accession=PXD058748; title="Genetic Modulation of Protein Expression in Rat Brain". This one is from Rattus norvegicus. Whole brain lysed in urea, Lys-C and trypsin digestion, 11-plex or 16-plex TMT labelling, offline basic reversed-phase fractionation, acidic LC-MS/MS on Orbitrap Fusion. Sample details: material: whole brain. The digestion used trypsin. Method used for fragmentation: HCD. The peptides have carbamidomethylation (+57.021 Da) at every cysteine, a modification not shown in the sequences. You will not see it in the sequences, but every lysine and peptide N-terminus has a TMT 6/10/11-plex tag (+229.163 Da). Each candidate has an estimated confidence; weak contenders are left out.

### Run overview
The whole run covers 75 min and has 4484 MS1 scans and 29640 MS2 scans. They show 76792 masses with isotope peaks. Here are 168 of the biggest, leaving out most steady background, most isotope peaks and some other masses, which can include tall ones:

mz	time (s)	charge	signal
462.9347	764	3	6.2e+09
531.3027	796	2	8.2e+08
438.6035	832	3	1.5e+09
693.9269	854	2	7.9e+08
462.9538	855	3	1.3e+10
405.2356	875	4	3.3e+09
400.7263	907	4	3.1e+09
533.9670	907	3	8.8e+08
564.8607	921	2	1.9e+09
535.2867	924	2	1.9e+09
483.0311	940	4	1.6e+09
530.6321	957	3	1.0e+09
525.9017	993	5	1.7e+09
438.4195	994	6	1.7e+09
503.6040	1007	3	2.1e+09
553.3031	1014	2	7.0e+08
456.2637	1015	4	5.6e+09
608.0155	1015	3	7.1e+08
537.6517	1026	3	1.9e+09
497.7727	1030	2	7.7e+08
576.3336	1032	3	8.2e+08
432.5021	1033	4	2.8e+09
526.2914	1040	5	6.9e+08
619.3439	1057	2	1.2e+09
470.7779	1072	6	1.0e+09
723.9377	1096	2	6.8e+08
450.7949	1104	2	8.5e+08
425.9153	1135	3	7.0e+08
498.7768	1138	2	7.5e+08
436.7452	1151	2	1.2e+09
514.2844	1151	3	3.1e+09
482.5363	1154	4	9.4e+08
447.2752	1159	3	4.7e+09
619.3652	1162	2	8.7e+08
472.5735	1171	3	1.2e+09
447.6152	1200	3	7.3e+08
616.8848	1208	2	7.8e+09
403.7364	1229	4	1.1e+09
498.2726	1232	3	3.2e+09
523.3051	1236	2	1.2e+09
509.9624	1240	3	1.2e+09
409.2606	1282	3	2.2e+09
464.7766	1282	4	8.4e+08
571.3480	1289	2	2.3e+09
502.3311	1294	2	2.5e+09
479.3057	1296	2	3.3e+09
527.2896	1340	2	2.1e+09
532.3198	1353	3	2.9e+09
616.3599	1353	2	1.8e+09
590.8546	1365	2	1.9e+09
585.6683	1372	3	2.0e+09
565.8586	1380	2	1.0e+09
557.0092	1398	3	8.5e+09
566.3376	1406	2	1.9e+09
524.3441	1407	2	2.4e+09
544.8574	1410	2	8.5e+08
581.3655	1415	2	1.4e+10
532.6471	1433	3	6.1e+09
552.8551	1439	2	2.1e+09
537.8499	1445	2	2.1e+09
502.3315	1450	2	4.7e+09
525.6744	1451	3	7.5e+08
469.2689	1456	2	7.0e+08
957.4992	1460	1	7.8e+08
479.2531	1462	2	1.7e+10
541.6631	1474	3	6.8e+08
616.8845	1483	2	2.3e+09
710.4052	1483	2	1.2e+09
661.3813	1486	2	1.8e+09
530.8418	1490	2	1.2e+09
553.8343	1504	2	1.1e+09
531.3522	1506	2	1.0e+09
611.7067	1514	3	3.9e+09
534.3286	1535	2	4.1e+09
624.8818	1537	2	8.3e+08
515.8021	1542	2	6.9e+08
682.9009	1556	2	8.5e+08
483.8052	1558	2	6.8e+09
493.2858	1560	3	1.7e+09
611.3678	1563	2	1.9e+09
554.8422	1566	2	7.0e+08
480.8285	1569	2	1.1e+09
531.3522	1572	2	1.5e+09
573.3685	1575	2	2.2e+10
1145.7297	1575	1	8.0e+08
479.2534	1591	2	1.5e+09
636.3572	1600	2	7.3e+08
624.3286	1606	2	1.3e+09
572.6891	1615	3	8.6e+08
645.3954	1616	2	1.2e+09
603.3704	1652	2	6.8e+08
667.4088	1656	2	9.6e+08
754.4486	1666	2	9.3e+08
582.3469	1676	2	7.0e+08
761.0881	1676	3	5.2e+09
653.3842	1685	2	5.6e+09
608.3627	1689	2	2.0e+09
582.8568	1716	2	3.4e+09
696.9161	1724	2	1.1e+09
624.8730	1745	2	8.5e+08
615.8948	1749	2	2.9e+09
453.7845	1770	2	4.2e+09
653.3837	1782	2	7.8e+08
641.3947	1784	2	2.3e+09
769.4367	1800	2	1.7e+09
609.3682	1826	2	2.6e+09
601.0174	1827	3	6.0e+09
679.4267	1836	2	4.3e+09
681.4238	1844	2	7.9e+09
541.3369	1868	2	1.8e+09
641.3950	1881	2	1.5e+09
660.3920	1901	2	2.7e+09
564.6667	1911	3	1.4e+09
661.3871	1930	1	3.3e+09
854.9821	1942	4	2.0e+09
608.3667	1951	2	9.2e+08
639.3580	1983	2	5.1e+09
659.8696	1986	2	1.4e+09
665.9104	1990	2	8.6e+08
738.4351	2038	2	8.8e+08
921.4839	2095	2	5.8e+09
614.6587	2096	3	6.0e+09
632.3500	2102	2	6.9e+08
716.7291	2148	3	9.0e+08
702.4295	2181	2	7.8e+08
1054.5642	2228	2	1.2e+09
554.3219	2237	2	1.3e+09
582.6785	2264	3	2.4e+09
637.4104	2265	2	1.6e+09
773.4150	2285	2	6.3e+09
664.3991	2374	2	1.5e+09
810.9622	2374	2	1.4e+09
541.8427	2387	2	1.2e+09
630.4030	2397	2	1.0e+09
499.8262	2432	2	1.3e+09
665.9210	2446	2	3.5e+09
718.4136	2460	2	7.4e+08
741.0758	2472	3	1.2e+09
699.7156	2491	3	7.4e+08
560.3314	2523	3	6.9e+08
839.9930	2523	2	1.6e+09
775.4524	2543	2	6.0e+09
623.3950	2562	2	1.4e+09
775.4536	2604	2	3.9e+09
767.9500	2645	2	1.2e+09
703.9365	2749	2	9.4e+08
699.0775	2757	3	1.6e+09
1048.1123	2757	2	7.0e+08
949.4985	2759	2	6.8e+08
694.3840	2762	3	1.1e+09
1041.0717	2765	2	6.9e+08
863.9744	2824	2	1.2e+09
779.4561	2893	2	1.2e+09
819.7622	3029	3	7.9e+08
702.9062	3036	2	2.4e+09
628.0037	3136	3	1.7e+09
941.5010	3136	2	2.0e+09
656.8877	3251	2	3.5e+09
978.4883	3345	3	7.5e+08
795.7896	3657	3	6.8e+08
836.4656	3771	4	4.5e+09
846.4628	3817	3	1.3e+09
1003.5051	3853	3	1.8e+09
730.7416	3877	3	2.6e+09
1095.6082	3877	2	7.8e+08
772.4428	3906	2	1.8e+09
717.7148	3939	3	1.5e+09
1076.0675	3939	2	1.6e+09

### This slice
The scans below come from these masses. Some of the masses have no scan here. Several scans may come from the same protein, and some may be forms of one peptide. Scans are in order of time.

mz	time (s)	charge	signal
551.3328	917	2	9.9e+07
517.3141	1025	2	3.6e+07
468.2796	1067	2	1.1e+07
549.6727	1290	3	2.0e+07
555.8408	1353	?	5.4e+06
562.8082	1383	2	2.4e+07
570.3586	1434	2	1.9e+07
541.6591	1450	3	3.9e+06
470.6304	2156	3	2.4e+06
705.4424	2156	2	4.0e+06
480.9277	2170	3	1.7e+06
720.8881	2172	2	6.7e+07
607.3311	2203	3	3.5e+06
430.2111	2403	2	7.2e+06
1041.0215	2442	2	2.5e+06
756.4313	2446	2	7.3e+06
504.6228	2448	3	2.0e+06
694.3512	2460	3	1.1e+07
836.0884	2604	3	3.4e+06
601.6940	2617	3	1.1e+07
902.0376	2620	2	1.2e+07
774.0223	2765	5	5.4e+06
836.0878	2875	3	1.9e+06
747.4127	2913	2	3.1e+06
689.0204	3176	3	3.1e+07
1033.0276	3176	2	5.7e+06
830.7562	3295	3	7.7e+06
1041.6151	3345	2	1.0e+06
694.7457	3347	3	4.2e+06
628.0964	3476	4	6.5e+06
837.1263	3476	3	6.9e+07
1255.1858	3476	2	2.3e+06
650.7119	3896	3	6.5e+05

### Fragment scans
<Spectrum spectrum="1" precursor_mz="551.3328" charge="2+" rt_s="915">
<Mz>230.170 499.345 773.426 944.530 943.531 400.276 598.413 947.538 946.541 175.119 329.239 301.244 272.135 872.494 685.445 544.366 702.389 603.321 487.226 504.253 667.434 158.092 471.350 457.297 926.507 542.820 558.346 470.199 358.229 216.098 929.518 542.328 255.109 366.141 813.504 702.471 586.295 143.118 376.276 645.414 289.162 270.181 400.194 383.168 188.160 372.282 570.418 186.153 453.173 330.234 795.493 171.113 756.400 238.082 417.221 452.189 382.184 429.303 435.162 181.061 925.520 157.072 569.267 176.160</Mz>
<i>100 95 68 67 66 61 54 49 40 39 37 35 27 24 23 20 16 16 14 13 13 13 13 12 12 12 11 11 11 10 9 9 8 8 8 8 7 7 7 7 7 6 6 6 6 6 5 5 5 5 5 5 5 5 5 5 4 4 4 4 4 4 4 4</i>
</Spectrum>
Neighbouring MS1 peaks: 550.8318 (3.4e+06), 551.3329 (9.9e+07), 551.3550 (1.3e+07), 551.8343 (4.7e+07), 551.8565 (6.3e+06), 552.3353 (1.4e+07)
Interpreted peaks:
  175.119 y1
  289.162 y2
  417.221 y3
  504.253 y4
  603.321 y5
  702.389 y6
  773.426 y7
  329.239 b1
  400.276 b2
  499.345 b3
  598.413 b4
  685.445 b5
  813.504 b6
  158.092 y1-NH3
  272.135 y2-NH3
  400.194 y3-NH3
  487.226 y4-NH3
  586.295 y5-NH3
  756.400 y7-NH3
  667.434 b5-H2O
  795.493 b6-H2O
  301.244 a1
  372.282 a2
  471.350 a3
  570.418 a4
  542.328 parent-H2O++
  542.820 parent-NH3++
  143.118 internal-AV-CO
  171.113 internal-AV
  216.098 internal-SQ
  270.181 internal-AVV
  230.170 tag ion
Leading candidate: VAVVSQNR - high, 99%
Probably co-isolated: GAVTPAK/2 at m/z 551.36, with b2 358.229, y1 376.276, b3 457.297, y3 544.366, b4 558.346, y4 645.414

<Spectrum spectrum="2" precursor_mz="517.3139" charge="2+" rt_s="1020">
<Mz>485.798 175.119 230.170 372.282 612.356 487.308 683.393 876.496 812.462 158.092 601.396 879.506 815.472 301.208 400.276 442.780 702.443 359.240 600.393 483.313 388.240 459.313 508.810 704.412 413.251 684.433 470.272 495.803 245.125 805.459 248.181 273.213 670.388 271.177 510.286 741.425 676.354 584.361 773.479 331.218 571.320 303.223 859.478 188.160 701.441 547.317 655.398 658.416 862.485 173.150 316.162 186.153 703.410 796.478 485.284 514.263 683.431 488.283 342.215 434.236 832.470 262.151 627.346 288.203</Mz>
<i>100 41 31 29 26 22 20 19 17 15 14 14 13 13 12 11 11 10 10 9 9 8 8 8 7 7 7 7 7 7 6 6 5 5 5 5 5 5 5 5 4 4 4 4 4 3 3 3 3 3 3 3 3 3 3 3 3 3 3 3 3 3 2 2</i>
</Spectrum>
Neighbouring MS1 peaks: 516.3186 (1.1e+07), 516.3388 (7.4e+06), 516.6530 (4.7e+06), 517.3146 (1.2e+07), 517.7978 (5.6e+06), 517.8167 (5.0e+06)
Interpreted peaks:
  175.119 y1
  262.151 y2
  434.236 y4
  547.317 y5
  703.410 y7
  331.218 b1
  388.240 b2
  487.308 b3
  600.393 b4
  701.441 b5
  158.092 y1-NH3
  245.125 y2-NH3
  316.162 y3-NH3
  683.431 b5-H2O
  303.223 a1
  459.313 a3
  230.170 tag ion
Leading candidate: TGVLTASR - high, 99%

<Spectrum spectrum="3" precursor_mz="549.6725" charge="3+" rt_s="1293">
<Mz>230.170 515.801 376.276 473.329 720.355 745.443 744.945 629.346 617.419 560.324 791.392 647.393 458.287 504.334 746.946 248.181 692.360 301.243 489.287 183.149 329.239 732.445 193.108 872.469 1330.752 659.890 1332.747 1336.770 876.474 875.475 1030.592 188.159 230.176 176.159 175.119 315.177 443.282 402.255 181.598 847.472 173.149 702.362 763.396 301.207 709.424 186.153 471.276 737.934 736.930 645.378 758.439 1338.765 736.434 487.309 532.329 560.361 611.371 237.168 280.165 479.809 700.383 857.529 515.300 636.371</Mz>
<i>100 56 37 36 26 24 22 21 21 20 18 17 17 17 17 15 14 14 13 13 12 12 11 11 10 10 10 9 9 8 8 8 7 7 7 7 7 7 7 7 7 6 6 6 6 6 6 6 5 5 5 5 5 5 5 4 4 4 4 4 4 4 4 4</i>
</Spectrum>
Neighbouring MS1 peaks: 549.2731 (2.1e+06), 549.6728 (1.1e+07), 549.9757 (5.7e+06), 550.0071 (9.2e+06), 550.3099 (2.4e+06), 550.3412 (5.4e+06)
Interpreted peaks:
  376.276 y1
  504.334 y2
  617.419 y3
  732.445 y4
  847.472 y5
  659.890 y7++
  329.239 b1
  443.282 b2
  458.287 b4++
  1030.592 b5
  515.801 b5++
  636.371 b7++
  487.309 y2-NH3
  301.243 a1
  702.362 internal-NKDD
  230.170 tag ion
Leading candidate: VNKDDIQK - high, 99%

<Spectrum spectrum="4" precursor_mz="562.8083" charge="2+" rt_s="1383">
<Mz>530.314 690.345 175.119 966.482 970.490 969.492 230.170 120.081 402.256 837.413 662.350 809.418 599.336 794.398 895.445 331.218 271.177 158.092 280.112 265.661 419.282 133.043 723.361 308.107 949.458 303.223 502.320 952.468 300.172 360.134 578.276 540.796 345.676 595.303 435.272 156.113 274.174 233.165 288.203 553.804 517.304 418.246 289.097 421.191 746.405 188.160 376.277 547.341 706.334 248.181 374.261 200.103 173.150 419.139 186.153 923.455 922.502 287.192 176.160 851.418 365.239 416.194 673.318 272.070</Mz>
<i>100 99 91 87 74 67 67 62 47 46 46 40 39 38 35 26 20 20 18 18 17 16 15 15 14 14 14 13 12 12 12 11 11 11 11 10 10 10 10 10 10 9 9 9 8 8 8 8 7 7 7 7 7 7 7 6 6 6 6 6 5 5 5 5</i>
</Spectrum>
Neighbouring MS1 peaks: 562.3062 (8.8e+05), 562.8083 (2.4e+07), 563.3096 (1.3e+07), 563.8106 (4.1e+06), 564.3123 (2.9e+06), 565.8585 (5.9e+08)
Interpreted peaks:
  175.119 y1
  288.203 y2
  435.272 y3
  595.303 y4
  723.361 y5
  794.398 y6
  331.218 b1
  402.256 b2
  530.314 b3
  690.345 b4
  837.413 b5
  158.092 y1-NH3
  271.177 y2-NH3
  418.246 y3-NH3
  578.276 y4-NH3
  706.334 y5-NH3
  673.318 b4-NH3
  303.223 a1
  374.261 a2
  502.320 a3
  662.350 a4
  809.418 a5
  553.804 parent-H2O++
  200.103 internal-AQ
  280.112 internal-CF-CO
  289.097 internal-QC
  308.107 internal-CF
  360.134 internal-AQC
  421.191 internal-CFL
  120.081 imm F
  133.043 imm C(cam)
  230.170 tag ion
Leading candidate: TAQCFLR - high, 99%

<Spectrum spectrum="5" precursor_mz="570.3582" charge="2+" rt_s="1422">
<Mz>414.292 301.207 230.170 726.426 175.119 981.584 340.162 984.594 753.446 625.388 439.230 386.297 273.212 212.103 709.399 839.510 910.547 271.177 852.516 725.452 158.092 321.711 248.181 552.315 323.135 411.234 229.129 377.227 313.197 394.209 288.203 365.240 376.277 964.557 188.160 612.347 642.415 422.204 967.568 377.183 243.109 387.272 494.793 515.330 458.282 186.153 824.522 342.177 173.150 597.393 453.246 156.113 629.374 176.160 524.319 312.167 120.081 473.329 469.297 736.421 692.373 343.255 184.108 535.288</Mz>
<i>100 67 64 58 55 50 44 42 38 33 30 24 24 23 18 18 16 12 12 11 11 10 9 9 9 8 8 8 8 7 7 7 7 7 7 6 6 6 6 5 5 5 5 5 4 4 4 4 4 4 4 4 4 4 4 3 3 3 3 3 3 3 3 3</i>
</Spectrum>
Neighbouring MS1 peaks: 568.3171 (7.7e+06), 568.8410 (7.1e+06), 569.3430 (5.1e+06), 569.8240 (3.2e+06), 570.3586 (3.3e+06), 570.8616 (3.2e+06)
Interpreted peaks:
  175.119 y1
  288.203 y2
  387.272 y3
  515.330 y4
  629.374 y5
  726.426 y6
  839.510 y7
  301.207 b1
  414.292 b2
  625.388 b4
  753.446 b5
  852.516 b6
  158.092 y1-NH3
  271.177 y2-NH3
  612.347 y5-NH3
  709.399 y6-NH3
  736.421 b5-NH3
  273.212 a1
  386.297 a2
  597.393 a4
  725.452 a5
  824.522 a6
  184.108 internal-PN-CO
  212.103 internal-PN
  243.109 internal-NQ
  340.162 internal-PNQ
  342.177 internal-NQV
  439.230 internal-PNQV
  453.246 internal-IPNQ
  552.315 internal-PNQVI
  230.170 tag ion
Leading candidate: AIPNQVIR - high, 99%

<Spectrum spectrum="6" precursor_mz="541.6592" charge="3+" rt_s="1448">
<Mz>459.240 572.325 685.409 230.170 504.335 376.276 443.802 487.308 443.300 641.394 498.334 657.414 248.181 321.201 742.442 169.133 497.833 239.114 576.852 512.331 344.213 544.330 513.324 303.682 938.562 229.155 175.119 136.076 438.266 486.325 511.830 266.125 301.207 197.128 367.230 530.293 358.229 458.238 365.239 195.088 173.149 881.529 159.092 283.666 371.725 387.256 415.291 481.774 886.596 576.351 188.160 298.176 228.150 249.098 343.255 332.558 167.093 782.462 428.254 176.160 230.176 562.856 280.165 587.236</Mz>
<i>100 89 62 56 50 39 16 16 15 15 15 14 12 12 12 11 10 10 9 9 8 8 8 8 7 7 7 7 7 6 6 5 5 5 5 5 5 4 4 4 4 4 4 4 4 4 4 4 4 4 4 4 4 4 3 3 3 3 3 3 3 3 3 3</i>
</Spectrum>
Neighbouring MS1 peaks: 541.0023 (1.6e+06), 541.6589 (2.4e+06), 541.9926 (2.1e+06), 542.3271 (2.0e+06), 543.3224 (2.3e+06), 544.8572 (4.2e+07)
Interpreted peaks:
  376.276 y1
  504.335 y2
  641.394 y3
  321.201 y3++
  742.442 y4
  371.725 y4++
  938.562 y6
  344.213 b1
  459.240 b2
  572.325 b3
  685.409 b4
  782.462 b5
  881.529 b6
  486.325 y2-H2O
  487.308 y2-NH3
  544.330 a3
  657.414 a4
  169.133 internal-PV-CO
  197.128 internal-PV
  239.114 internal-TH
  266.125 internal-HQ
  280.165 internal-PVT-H2O
  298.176 internal-PVT
  230.170 tag ion
Leading candidate: NDLIPVTHQK - high, 99%

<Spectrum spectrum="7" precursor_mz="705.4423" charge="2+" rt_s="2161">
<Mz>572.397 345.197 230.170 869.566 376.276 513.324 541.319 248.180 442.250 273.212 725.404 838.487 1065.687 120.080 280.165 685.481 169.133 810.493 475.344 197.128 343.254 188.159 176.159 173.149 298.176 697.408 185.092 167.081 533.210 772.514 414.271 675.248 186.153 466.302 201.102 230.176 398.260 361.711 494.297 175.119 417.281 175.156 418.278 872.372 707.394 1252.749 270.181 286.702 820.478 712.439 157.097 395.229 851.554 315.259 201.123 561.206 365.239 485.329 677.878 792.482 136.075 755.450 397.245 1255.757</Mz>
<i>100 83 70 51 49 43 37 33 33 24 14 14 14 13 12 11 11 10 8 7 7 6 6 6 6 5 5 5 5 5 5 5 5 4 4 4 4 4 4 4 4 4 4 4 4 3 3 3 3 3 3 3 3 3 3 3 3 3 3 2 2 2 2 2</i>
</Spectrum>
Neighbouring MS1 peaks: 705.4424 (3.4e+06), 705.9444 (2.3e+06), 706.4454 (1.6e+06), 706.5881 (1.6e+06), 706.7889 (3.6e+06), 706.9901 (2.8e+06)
Interpreted peaks:
  376.276 y1
  475.344 y2
  572.397 y3
  685.481 y4
  772.514 y5
  869.566 y6
  1065.687 y8
  345.197 b1
  442.250 b2
  541.319 b3
  725.404 b5
  838.487 b6
  851.554 y6-H2O
  707.394 b5-H2O
  820.478 b6-H2O
  513.324 a3
  697.408 a5
  810.493 a6
  157.097 internal-PS-CO
  167.081 internal-PS-H2O
  169.133 internal-PV-CO
  185.092 internal-PS
  197.128 internal-PV
  201.123 internal-SL
  280.165 internal-PSL-H2O
  298.176 internal-PSL
  395.229 internal-PSLP
  397.245 internal-VPSL
  494.297 internal-PVPSL
  230.170 tag ion
Leading candidate: DPVPSLPVK - high, 99%

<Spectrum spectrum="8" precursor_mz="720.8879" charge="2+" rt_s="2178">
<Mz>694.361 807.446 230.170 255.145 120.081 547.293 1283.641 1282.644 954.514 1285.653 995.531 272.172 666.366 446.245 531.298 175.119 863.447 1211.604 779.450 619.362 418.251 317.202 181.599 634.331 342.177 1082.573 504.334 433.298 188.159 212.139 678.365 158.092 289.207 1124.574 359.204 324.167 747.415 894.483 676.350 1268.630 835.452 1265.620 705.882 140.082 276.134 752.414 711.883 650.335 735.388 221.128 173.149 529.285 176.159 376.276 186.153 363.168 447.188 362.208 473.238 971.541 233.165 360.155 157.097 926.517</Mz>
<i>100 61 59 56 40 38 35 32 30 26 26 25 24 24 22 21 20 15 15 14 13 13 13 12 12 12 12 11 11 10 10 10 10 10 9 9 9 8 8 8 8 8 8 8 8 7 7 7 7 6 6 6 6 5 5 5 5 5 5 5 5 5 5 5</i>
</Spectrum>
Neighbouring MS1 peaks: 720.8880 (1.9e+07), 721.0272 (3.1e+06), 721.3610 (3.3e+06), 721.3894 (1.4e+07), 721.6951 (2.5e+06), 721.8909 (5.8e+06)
Interpreted peaks:
  175.119 y1
  272.172 y2
  359.204 y3
  634.331 y5
  747.415 y6
  894.483 y7
  995.531 y8
  1124.574 y9
  317.202 b1
  446.245 b2
  547.293 b3
  694.361 b4
  807.446 b5
  954.514 b6
  1082.573 b7
  158.092 y1-NH3
  255.145 y2-NH3
  342.177 y3-NH3
  529.285 b3-H2O
  676.350 b4-H2O
  289.207 a1
  418.251 a2
  666.366 a4
  779.450 a5
  926.517 a6
  711.883 parent-H2O++
  276.134 internal-FQ
  362.208 internal-TFI
  363.168 internal-FQS
  120.081 imm F
  230.170 tag ion
Leading candidate: SETFIFQSPR - high, 99%
Probably co-isolated: VSDFGQMASGM(+15.99)SVDAGK/3 at m/z 721.03, with y1 376.276, y2 433.298, y3 504.334, b3 531.298, y4 619.362, b4 678.365, b5 735.388, b6 863.447

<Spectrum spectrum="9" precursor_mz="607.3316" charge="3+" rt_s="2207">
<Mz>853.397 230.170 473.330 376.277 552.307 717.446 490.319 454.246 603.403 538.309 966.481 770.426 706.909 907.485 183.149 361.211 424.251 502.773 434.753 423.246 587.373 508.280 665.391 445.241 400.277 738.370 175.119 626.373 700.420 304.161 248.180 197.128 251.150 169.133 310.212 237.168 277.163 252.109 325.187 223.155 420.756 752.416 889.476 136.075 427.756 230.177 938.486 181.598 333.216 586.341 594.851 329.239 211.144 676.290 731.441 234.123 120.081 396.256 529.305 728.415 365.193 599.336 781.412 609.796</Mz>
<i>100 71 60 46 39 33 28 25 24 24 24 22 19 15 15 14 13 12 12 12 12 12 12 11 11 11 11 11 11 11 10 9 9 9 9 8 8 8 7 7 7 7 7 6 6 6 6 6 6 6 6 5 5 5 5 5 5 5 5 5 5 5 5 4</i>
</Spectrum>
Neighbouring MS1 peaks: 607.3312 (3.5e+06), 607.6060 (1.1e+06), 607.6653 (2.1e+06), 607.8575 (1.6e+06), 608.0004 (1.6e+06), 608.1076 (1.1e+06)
Interpreted peaks:
  376.277 y1
  490.319 y2
  603.403 y3
  717.446 y4
  427.756 y5++
  361.211 b1
  508.280 b2
  738.370 b4
  853.397 b5
  966.481 b6
  700.420 y4-NH3
  333.216 a1
  938.486 a6
  365.193 internal-LHN
  120.081 imm F
  230.170 tag ion
Leading candidate: MFTEDLHNLNK - high, 99%

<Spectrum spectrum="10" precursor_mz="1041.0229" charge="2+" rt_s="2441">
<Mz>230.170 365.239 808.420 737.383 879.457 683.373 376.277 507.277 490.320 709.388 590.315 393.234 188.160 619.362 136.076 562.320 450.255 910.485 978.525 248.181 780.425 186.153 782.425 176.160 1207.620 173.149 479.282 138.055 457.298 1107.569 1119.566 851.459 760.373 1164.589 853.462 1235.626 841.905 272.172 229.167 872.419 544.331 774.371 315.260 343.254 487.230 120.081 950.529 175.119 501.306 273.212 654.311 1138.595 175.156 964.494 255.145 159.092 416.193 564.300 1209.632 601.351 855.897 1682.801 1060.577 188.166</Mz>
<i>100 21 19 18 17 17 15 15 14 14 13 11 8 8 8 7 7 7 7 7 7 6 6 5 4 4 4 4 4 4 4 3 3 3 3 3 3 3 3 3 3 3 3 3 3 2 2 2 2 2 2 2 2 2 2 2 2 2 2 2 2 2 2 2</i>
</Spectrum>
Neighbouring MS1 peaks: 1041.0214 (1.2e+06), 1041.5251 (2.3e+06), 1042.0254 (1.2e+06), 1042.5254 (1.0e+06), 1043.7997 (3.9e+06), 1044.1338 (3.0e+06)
Interpreted peaks:
  376.277 y1
  490.320 y2
  619.362 y3
  782.425 y4
  853.462 y5
  910.485 y6
  1138.595 y8
  1209.632 y9
  393.234 b1
  450.255 b2
  507.277 b3
  654.311 b4
  872.419 b6
  601.351 y3-H2O
  590.315 b4-CH4SO
  737.383 b5-CH4SO
  808.420 b6-CH4SO
  879.457 b7-CH4SO
  978.525 b8-CH4SO
  1107.569 b9-CH4SO
  1164.589 b10-CH4SO
  1235.626 b11-CH4SO
  365.239 a1
  479.282 a3
  120.081 imm F
  136.076 imm Y
  230.170 tag ion
Leading candidate: YGGM(+15.99)FAAVEGAYENK - high, 99%

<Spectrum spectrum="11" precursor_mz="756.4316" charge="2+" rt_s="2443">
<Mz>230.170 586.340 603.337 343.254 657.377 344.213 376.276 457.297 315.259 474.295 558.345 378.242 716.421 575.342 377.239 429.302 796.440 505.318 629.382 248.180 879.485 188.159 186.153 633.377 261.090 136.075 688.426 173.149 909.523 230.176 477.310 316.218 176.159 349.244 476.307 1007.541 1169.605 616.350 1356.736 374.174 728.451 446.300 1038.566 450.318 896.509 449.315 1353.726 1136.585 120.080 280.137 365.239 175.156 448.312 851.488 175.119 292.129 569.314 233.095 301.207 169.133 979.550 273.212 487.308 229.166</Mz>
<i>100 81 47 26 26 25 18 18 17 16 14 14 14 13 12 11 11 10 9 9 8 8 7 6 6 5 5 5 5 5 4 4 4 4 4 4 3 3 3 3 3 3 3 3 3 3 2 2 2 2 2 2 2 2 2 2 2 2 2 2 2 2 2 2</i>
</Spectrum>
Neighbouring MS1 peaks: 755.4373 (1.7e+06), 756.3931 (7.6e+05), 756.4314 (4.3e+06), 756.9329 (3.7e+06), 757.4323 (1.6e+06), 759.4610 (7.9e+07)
Interpreted peaks:
  376.276 y1
  505.318 y2
  633.377 y3
  796.440 y4
  909.523 y5
  1038.566 y6
  1169.605 y7
  343.254 b1
  474.295 b2
  603.337 b3
  716.421 b4
  879.485 b5
  1007.541 b6
  1136.585 b7
  487.308 y2-H2O
  616.350 y3-NH3
  315.259 a1
  446.300 a2
  575.342 a3
  688.426 a4
  851.488 a5
  979.550 a6
  374.174 internal-MEI
  136.075 imm Y
  230.170 tag ion
Leading candidate: LMEIYQEK - high, 99%

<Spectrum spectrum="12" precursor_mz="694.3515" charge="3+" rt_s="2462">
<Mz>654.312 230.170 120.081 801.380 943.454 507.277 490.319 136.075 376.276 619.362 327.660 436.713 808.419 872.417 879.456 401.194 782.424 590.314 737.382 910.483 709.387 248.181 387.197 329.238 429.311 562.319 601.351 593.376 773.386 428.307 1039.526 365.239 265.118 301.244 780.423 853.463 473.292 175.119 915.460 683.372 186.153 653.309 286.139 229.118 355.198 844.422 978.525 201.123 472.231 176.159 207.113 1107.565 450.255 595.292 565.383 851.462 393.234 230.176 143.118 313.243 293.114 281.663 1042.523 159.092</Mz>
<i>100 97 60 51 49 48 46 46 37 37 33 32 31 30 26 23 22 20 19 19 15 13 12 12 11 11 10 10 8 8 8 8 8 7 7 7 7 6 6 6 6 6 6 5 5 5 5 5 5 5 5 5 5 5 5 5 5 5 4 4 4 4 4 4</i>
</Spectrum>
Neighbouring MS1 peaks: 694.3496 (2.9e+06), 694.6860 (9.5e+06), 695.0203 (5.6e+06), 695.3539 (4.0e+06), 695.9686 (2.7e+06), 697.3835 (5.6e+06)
Same neutral mass as scan 10, in a different charge state and at about the same time. Shared peaks include that scan's b4, b6, y1, y2, y3, y4, y5 and y6.
Interpreted peaks:
  376.276 y1
  490.319 y2
  619.362 y3
  782.424 y4
  853.463 y5
  910.483 y6
  1039.526 y7
  393.234 b1
  450.255 b2
  507.277 b3
  654.312 b4
  801.380 b5
  872.417 b6
  943.454 b7
  1042.523 b8
  473.292 y2-NH3
  601.351 y3-H2O
  590.314 b4-CH4SO
  737.382 b5-CH4SO
  808.419 b6-CH4SO
  879.456 b7-CH4SO
  978.525 b8-CH4SO
  1107.565 b9-CH4SO
  365.239 a1
  773.386 a5
  844.422 a6
  915.460 a7
  201.123 internal-VE-CO
  229.118 internal-VE
  265.118 internal-YE-CO
  286.139 internal-VEG
  293.114 internal-YE
  120.081 imm F
  136.075 imm Y
  230.170 tag ion
Leading candidate: YGGM(+15.99)FAAVEGAYENK - high, 99%

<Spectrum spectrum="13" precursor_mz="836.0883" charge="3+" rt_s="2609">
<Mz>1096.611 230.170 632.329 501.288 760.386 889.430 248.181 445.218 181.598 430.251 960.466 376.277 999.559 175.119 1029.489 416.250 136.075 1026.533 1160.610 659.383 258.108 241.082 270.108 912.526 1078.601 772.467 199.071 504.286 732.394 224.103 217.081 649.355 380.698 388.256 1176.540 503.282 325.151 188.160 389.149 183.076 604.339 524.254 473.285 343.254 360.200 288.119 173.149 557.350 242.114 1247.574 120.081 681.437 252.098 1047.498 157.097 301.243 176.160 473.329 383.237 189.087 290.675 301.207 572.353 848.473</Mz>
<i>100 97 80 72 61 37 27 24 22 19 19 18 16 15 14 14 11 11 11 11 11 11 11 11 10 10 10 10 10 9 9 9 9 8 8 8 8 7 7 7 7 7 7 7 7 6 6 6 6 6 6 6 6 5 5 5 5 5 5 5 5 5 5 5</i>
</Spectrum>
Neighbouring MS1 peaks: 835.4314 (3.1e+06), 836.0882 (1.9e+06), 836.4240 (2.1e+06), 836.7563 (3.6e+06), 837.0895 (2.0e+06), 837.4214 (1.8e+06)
Interpreted peaks:
  175.119 y1
  360.200 y3
  473.285 y4
  572.353 y5
  659.383 y6
  772.467 y7
  1160.610 y11
  301.207 b1
  430.251 b2
  501.288 b3
  632.329 b4
  760.386 b5
  889.430 b6
  960.466 b7
  1047.498 b8
  1176.540 b9
  1247.574 b10
  912.526 y9-CH4SO
  999.559 y10-CH4SO
  1096.611 y11-CH4SO
  1029.489 b8-H2O
  732.394 a5
  224.103 internal-PSG-H2O
  242.114 internal-PSG
  270.108 internal-EAS-H2O
  288.119 internal-EAS
  389.149 internal-MQE
  230.170 tag ion
Leading candidate: AEAMQEASEAVPSGM(+15.99)LSVLGQR - high, 99%

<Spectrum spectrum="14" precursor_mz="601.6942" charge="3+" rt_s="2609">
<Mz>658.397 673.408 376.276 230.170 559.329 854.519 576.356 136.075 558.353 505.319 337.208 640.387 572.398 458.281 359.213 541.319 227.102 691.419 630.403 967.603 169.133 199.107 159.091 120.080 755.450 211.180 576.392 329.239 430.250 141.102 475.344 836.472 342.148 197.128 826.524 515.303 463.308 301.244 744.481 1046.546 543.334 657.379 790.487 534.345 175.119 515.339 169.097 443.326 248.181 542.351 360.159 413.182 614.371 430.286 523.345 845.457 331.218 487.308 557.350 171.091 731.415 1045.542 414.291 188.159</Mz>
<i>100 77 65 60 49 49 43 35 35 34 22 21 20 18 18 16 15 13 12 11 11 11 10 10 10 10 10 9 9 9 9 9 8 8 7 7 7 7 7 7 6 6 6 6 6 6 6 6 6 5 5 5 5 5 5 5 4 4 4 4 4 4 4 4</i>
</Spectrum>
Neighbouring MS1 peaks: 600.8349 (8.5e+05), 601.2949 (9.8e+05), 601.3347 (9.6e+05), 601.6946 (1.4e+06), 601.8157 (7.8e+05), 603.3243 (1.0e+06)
Interpreted peaks:
  376.276 y1
  505.319 y2
  576.356 y3
  673.408 y4
  337.208 y4++
  836.472 y5
  359.213 b1
  458.281 b2
  559.329 b3
  658.397 b4
  755.450 b5
  854.519 b6
  967.603 b7
  487.308 y2-H2O
  541.319 b3-H2O
  640.387 b4-H2O
  331.218 a1
  430.286 a2
  630.403 a4
  826.524 a6
  141.102 internal-PA-CO
  169.097 internal-PA
  169.133 internal-VP-CO
  197.128 internal-VP
  136.075 imm Y
  230.170 tag ion
Leading candidate: EVTVPVLYPAEK - high, 99%

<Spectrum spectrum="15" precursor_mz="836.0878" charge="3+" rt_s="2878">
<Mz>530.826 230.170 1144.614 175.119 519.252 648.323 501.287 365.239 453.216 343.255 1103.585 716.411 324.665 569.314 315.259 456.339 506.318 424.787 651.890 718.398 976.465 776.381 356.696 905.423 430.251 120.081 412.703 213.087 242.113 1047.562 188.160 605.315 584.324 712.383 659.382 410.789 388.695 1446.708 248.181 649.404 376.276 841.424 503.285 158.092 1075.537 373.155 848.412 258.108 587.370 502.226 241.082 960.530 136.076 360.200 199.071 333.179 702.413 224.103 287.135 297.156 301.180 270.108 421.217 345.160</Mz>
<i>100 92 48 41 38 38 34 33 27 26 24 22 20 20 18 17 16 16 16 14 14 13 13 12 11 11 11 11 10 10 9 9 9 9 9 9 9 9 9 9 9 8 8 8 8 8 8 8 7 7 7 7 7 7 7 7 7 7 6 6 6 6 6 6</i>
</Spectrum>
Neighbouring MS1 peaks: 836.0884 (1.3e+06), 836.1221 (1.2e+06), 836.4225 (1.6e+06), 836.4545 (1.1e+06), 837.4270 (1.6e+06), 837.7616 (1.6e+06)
The same precursor as scan 13, but 4 min later. A modification may sit on another residue here, which would move the fragments between the two sites. The peaks in common include that scan's b2, b3, y1, y3 and y6.
Interpreted peaks:
  175.119 y1
  360.200 y3
  659.382 y6
  960.530 y9
  1047.562 y10
  1144.614 y11
  430.251 b2
  501.287 b3
  648.323 b4
  776.381 b5
  905.423 b6
  976.465 b7
  158.092 y1-NH3
  584.324 b4-CH4SO
  712.383 b5-CH4SO
  841.424 b6-CH4SO
  224.103 internal-PSG-H2O
  242.113 internal-PSG
  373.155 internal-PSGM
  230.170 tag ion
Leading candidate: AEAM(+15.99)QEASEAVPSGMLSVLGQR - high, 99%

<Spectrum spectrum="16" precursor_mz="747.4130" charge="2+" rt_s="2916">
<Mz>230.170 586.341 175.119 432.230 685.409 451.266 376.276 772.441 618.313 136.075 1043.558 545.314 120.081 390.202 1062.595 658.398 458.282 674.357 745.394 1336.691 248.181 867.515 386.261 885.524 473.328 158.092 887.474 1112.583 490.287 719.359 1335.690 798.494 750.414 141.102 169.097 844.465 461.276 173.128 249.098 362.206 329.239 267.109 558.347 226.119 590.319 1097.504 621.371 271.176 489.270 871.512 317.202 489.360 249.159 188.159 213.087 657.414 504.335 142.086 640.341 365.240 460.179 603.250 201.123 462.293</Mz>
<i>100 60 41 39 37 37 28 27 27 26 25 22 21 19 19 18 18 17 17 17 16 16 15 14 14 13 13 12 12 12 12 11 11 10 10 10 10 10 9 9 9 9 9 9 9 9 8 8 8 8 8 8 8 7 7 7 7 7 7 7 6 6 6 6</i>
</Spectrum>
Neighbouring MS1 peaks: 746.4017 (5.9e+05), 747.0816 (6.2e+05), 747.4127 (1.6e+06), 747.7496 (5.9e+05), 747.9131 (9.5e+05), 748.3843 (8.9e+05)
Interpreted peaks:
  175.119 y1
  451.266 y3
  1062.595 y9
  317.202 b1
  432.230 b2
  545.314 b3
  658.398 b4
  772.441 b5
  871.512 b6
  1043.558 b8
  158.092 y1-NH3
  271.176 y2-NH3
  136.075 imm Y
  230.170 tag ion
Leading candidate: SDLLNVGDYIR - high, 99%

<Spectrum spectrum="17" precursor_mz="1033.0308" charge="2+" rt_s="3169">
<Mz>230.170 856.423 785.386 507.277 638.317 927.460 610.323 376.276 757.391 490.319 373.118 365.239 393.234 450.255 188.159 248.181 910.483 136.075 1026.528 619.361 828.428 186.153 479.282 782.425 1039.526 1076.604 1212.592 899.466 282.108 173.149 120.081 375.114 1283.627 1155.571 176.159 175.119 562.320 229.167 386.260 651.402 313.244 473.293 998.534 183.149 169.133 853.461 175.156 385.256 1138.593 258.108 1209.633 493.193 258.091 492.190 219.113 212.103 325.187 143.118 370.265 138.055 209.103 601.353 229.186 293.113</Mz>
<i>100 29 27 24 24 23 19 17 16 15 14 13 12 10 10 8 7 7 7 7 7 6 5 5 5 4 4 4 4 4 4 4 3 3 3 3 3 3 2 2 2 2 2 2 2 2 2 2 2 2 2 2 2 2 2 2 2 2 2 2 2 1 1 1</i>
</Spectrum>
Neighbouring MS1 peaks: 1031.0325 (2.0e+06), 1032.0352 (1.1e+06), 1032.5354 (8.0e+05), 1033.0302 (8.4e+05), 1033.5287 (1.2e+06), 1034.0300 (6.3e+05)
Compared with scan 10, this peptide measures about 15.98 Da lighter. Recurring here: scan 10's y1, y2, y3, y4, y5, y6, y8 and y9. Moved by the same mass: scan 10's b4 to 638.317, b6 to 856.423.
Interpreted peaks:
  376.276 y1
  490.319 y2
  619.361 y3
  782.425 y4
  853.461 y5
  910.483 y6
  1039.526 y7
  1138.593 y8
  1209.633 y9
  393.234 b1
  450.255 b2
  507.277 b3
  638.317 b4
  785.386 b5
  856.423 b6
  927.460 b7
  1026.528 b8
  1155.571 b9
  1212.592 b10
  1283.627 b11
  473.293 y2-NH3
  601.353 y3-H2O
  365.239 a1
  479.282 a3
  610.323 a4
  757.391 a5
  828.428 a6
  899.466 a7
  998.534 a8
  219.113 internal-FA
  258.108 internal-EGA
  293.113 internal-YE
  120.081 imm F
  136.075 imm Y
  230.170 tag ion
Leading candidate: YGGMFAAVEGAYENK - high, 99%

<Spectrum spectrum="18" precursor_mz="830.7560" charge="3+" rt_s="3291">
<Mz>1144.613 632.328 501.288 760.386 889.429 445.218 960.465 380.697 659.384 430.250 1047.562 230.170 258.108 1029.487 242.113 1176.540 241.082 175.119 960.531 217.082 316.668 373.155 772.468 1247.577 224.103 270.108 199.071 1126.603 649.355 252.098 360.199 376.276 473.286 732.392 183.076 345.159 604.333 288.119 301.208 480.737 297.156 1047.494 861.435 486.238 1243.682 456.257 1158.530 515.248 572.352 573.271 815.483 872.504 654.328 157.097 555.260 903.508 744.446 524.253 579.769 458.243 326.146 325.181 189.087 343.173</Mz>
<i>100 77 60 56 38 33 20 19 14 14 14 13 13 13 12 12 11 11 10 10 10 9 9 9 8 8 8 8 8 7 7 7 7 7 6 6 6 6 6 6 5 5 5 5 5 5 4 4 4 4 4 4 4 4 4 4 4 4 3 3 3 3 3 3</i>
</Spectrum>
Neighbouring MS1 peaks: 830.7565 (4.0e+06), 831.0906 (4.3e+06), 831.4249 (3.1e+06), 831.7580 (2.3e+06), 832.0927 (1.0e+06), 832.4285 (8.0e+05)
Relative to scan 15, the neutral mass is about 16.00 Da lighter. Shared peaks include that scan's b2, b3, y1, y3, y6, y9, y10 and y11. Shifted by that mass: that scan's b4 to 632.328, b5 to 760.386, b6 to 889.429, b7 to 960.465.
Interpreted peaks:
  175.119 y1
  360.199 y3
  473.286 y4
  572.352 y5
  659.384 y6
  772.468 y7
  903.508 y8
  960.531 y9
  1047.562 y10
  1144.613 y11
  1243.682 y12
  301.208 b1
  430.250 b2
  501.288 b3
  632.328 b4
  760.386 b5
  889.429 b6
  960.465 b7
  1047.494 b8
  1176.540 b9
  1247.577 b10
  343.173 y3-NH3
  456.257 y4-NH3
  1126.603 y11-H2O
  649.355 y13-NH3++
  1029.487 b8-H2O
  1158.530 b9-H2O
  604.333 a4
  732.392 a5
  861.435 a6
  189.087 internal-SE-CO
  199.071 internal-SE-H2O
  217.082 internal-SE
  224.103 internal-PSG-H2O
  242.113 internal-PSG
  258.108 internal-QE
  270.108 internal-EAS-H2O
  288.119 internal-EAS
  373.155 internal-PSGM
  486.238 internal-PSGML
  573.271 internal-PSGMLS
  230.170 tag ion
Leading candidate: AEAMQEASEAVPSGMLSVLGQR - high, 99%

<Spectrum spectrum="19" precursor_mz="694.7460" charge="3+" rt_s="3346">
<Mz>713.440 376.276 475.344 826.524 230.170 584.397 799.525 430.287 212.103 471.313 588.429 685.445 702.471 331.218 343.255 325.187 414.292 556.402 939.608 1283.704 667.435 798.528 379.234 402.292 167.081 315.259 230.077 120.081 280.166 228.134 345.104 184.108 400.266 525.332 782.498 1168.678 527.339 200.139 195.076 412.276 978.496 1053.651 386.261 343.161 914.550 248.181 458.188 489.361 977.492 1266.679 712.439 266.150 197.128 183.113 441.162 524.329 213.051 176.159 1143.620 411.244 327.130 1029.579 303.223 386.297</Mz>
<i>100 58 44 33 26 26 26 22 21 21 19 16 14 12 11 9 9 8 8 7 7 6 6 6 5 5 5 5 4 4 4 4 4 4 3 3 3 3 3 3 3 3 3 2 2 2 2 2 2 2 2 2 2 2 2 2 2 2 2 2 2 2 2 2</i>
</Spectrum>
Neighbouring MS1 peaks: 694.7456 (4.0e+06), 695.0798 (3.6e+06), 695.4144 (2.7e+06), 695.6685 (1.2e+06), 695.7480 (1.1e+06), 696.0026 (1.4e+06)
Interpreted peaks:
  376.276 y1
  475.344 y2
  588.429 y3
  702.471 y4
  799.525 y5
  400.266 y5++
  914.550 y6
  1029.579 y7
  1143.620 y8
  343.255 b1
  414.292 b2
  471.313 b3
  584.397 b4
  713.440 b5
  826.524 b6
  939.608 b7
  1053.651 b8
  1168.678 b9
  1283.704 b10
  685.445 y4-NH3
  782.498 y5-NH3
  1266.679 b10-NH3
  315.259 a1
  386.297 a2
  556.402 a4
  798.528 a6
  184.108 internal-PN-CO
  200.139 internal-LN-CO
  212.103 internal-PN
  228.134 internal-LN
  230.077 internal-ND
  325.187 internal-PNL
  327.130 internal-DPN
  343.161 internal-LND
  345.104 internal-NDD
  458.188 internal-LNDD
  230.170 tag ion
Leading candidate: LAGLEILNDDPNLVK - high, 99%

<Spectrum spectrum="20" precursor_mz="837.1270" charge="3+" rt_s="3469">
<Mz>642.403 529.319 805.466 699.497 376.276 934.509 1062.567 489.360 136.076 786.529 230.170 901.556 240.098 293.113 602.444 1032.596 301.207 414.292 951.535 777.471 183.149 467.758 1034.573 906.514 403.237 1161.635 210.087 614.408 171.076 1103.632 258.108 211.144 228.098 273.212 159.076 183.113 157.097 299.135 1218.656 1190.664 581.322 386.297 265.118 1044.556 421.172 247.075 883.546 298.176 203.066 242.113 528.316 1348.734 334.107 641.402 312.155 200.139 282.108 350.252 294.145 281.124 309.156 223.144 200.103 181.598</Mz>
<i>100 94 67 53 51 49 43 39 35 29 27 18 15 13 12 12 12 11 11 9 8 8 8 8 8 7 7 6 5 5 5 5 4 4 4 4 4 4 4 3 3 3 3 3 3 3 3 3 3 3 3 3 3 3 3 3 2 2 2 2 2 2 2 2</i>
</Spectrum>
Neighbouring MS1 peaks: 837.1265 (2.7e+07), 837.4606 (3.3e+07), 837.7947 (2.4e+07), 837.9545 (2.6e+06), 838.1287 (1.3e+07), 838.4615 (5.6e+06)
Interpreted peaks:
  376.276 y1
  489.360 y2
  602.444 y3
  699.497 y4
  350.252 y4++
  786.529 y5
  901.556 y6
  1032.596 y7
  1103.632 y8
  1190.664 y9
  1348.734 y11
  301.207 b1
  414.292 b2
  529.319 b3
  642.403 b4
  805.466 b5
  934.509 b6
  1062.567 b7
  1161.635 b8
  1218.656 b9
  883.546 y6-H2O
  1044.556 b7-H2O
  273.212 a1
  386.297 a2
  614.408 a4
  777.471 a5
  906.514 a6
  1034.573 a7
  157.097 internal-VG
  159.076 internal-GT
  183.149 internal-PL-CO
  203.066 internal-DS
  211.144 internal-PL
  240.098 internal-EQ-H2O
  247.075 internal-MD
  258.108 internal-EQ
  265.118 internal-YE-CO
  293.113 internal-YE
  298.176 internal-SPL
  334.107 internal-MDS
  421.172 internal-YEQ
  136.076 imm Y
  230.170 tag ion
Leading candidate: AIDIYEQVGTSAMDSPLLK - high, 99%

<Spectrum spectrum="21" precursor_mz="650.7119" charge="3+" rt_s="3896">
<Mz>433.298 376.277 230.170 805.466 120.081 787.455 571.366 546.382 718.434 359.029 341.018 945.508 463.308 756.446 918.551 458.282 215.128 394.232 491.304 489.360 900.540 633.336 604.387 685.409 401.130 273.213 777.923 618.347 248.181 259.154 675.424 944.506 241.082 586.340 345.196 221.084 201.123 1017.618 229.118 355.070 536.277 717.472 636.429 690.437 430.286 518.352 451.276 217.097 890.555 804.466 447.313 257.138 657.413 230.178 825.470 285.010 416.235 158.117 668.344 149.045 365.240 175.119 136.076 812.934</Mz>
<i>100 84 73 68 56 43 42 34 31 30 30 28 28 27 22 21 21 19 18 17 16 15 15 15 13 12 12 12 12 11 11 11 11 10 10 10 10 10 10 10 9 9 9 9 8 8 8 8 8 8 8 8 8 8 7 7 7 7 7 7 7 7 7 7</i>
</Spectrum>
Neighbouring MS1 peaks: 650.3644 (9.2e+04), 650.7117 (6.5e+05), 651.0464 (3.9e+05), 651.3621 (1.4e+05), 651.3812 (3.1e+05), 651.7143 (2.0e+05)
Interpreted peaks:
  376.277 y1
  433.298 y2
  546.382 y3
  675.424 y4
  804.466 y5
  345.196 b1
  458.282 b2
  571.366 b3
  718.434 b4
  805.466 b5
  918.551 b6
  1017.618 b7
  657.413 y4-H2O
  787.455 b5-H2O
  900.540 b6-H2O
  430.286 a2
  690.437 a4
  890.555 a6
  201.123 internal-SI
  229.118 internal-VE
  120.081 imm F
  230.170 tag ion
Leading candidate: DLLFSIVEEELGK - high, 99%

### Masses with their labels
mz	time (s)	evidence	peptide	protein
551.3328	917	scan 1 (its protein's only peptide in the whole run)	VAVVSQNR	Acat2 (rests on one peptide)
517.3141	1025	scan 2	TGVLTASR	Pcdh9
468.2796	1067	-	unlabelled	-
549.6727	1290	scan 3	VNKDDIQK	Myh10 (or a close relative)
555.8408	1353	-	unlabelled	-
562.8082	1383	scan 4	TAQCFLR	Prpf8
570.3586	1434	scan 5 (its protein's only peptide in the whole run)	AIPNQVIR	Dnm2 (or a close relative) (rests on one peptide)
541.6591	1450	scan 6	NDLIPVTHQK	Pcdh9
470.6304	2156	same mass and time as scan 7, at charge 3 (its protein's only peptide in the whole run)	DPVPSLPVK	Ndufaf4 (rests on one peptide)
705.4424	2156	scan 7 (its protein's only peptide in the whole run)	DPVPSLPVK	Ndufaf4 (rests on one peptide)
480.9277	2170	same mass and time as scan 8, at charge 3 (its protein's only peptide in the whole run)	SETFIFQSPR	Ap3s1 (rests on one peptide)
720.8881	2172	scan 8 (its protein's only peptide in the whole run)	SETFIFQSPR	Ap3s1 (rests on one peptide)
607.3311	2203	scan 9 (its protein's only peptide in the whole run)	MFTEDLHNLNK	Mrpl51 (rests on one peptide)
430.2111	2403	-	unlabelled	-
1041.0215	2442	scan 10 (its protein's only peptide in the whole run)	YGGM(+15.99)FAAVEGAYENK	Crmp1 (rests on one peptide)
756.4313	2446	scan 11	LMEIYQEK	Gcn1
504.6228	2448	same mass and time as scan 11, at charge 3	LMEIYQEK	Gcn1
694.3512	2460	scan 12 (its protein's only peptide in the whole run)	YGGM(+15.99)FAAVEGAYENK	Crmp1 (rests on one peptide)
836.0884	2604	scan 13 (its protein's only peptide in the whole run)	AEAMQEASEAVPSGM(+15.99)LSVLGQR	Mcat (rests on one peptide)
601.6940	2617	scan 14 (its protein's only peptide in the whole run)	EVTVPVLYPAEK	Mcam (rests on one peptide)
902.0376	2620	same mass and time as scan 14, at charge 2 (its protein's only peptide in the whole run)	EVTVPVLYPAEK	Mcam (rests on one peptide)
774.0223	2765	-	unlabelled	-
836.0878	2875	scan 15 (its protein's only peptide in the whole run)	AEAM(+15.99)QEASEAVPSGMLSVLGQR	Mcat (rests on one peptide)
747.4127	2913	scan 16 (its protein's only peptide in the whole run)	SDLLNVGDYIR	Grip2 (rests on one peptide)
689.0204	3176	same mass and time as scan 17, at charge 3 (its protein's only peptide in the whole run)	YGGMFAAVEGAYENK	Crmp1 (rests on one peptide)
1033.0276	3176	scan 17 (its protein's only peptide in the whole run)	YGGMFAAVEGAYENK	Crmp1 (rests on one peptide)
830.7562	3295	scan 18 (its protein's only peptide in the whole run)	AEAMQEASEAVPSGMLSVLGQR	Mcat (rests on one peptide)
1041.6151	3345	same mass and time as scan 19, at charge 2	LAGLEILNDDPNLVK	Tdrd7
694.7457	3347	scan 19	LAGLEILNDDPNLVK	Tdrd7
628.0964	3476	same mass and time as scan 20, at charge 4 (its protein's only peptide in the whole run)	AIDIYEQVGTSAMDSPLLK	Napa (rests on one peptide)
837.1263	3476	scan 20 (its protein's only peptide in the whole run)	AIDIYEQVGTSAMDSPLLK	Napa (rests on one peptide)
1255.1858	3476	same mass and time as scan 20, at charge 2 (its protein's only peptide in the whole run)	AIDIYEQVGTSAMDSPLLK	Napa (rests on one peptide)
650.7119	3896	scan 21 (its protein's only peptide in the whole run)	DLLFSIVEEELGK	Otof (rests on one peptide)

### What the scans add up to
- Scans 2 and 6: 2 peptides of Protocadherin 9 (Pcdh9, A0A8I5ZK96). These scans cover residues 521-528 and 1019-1028 of its 1237 residues.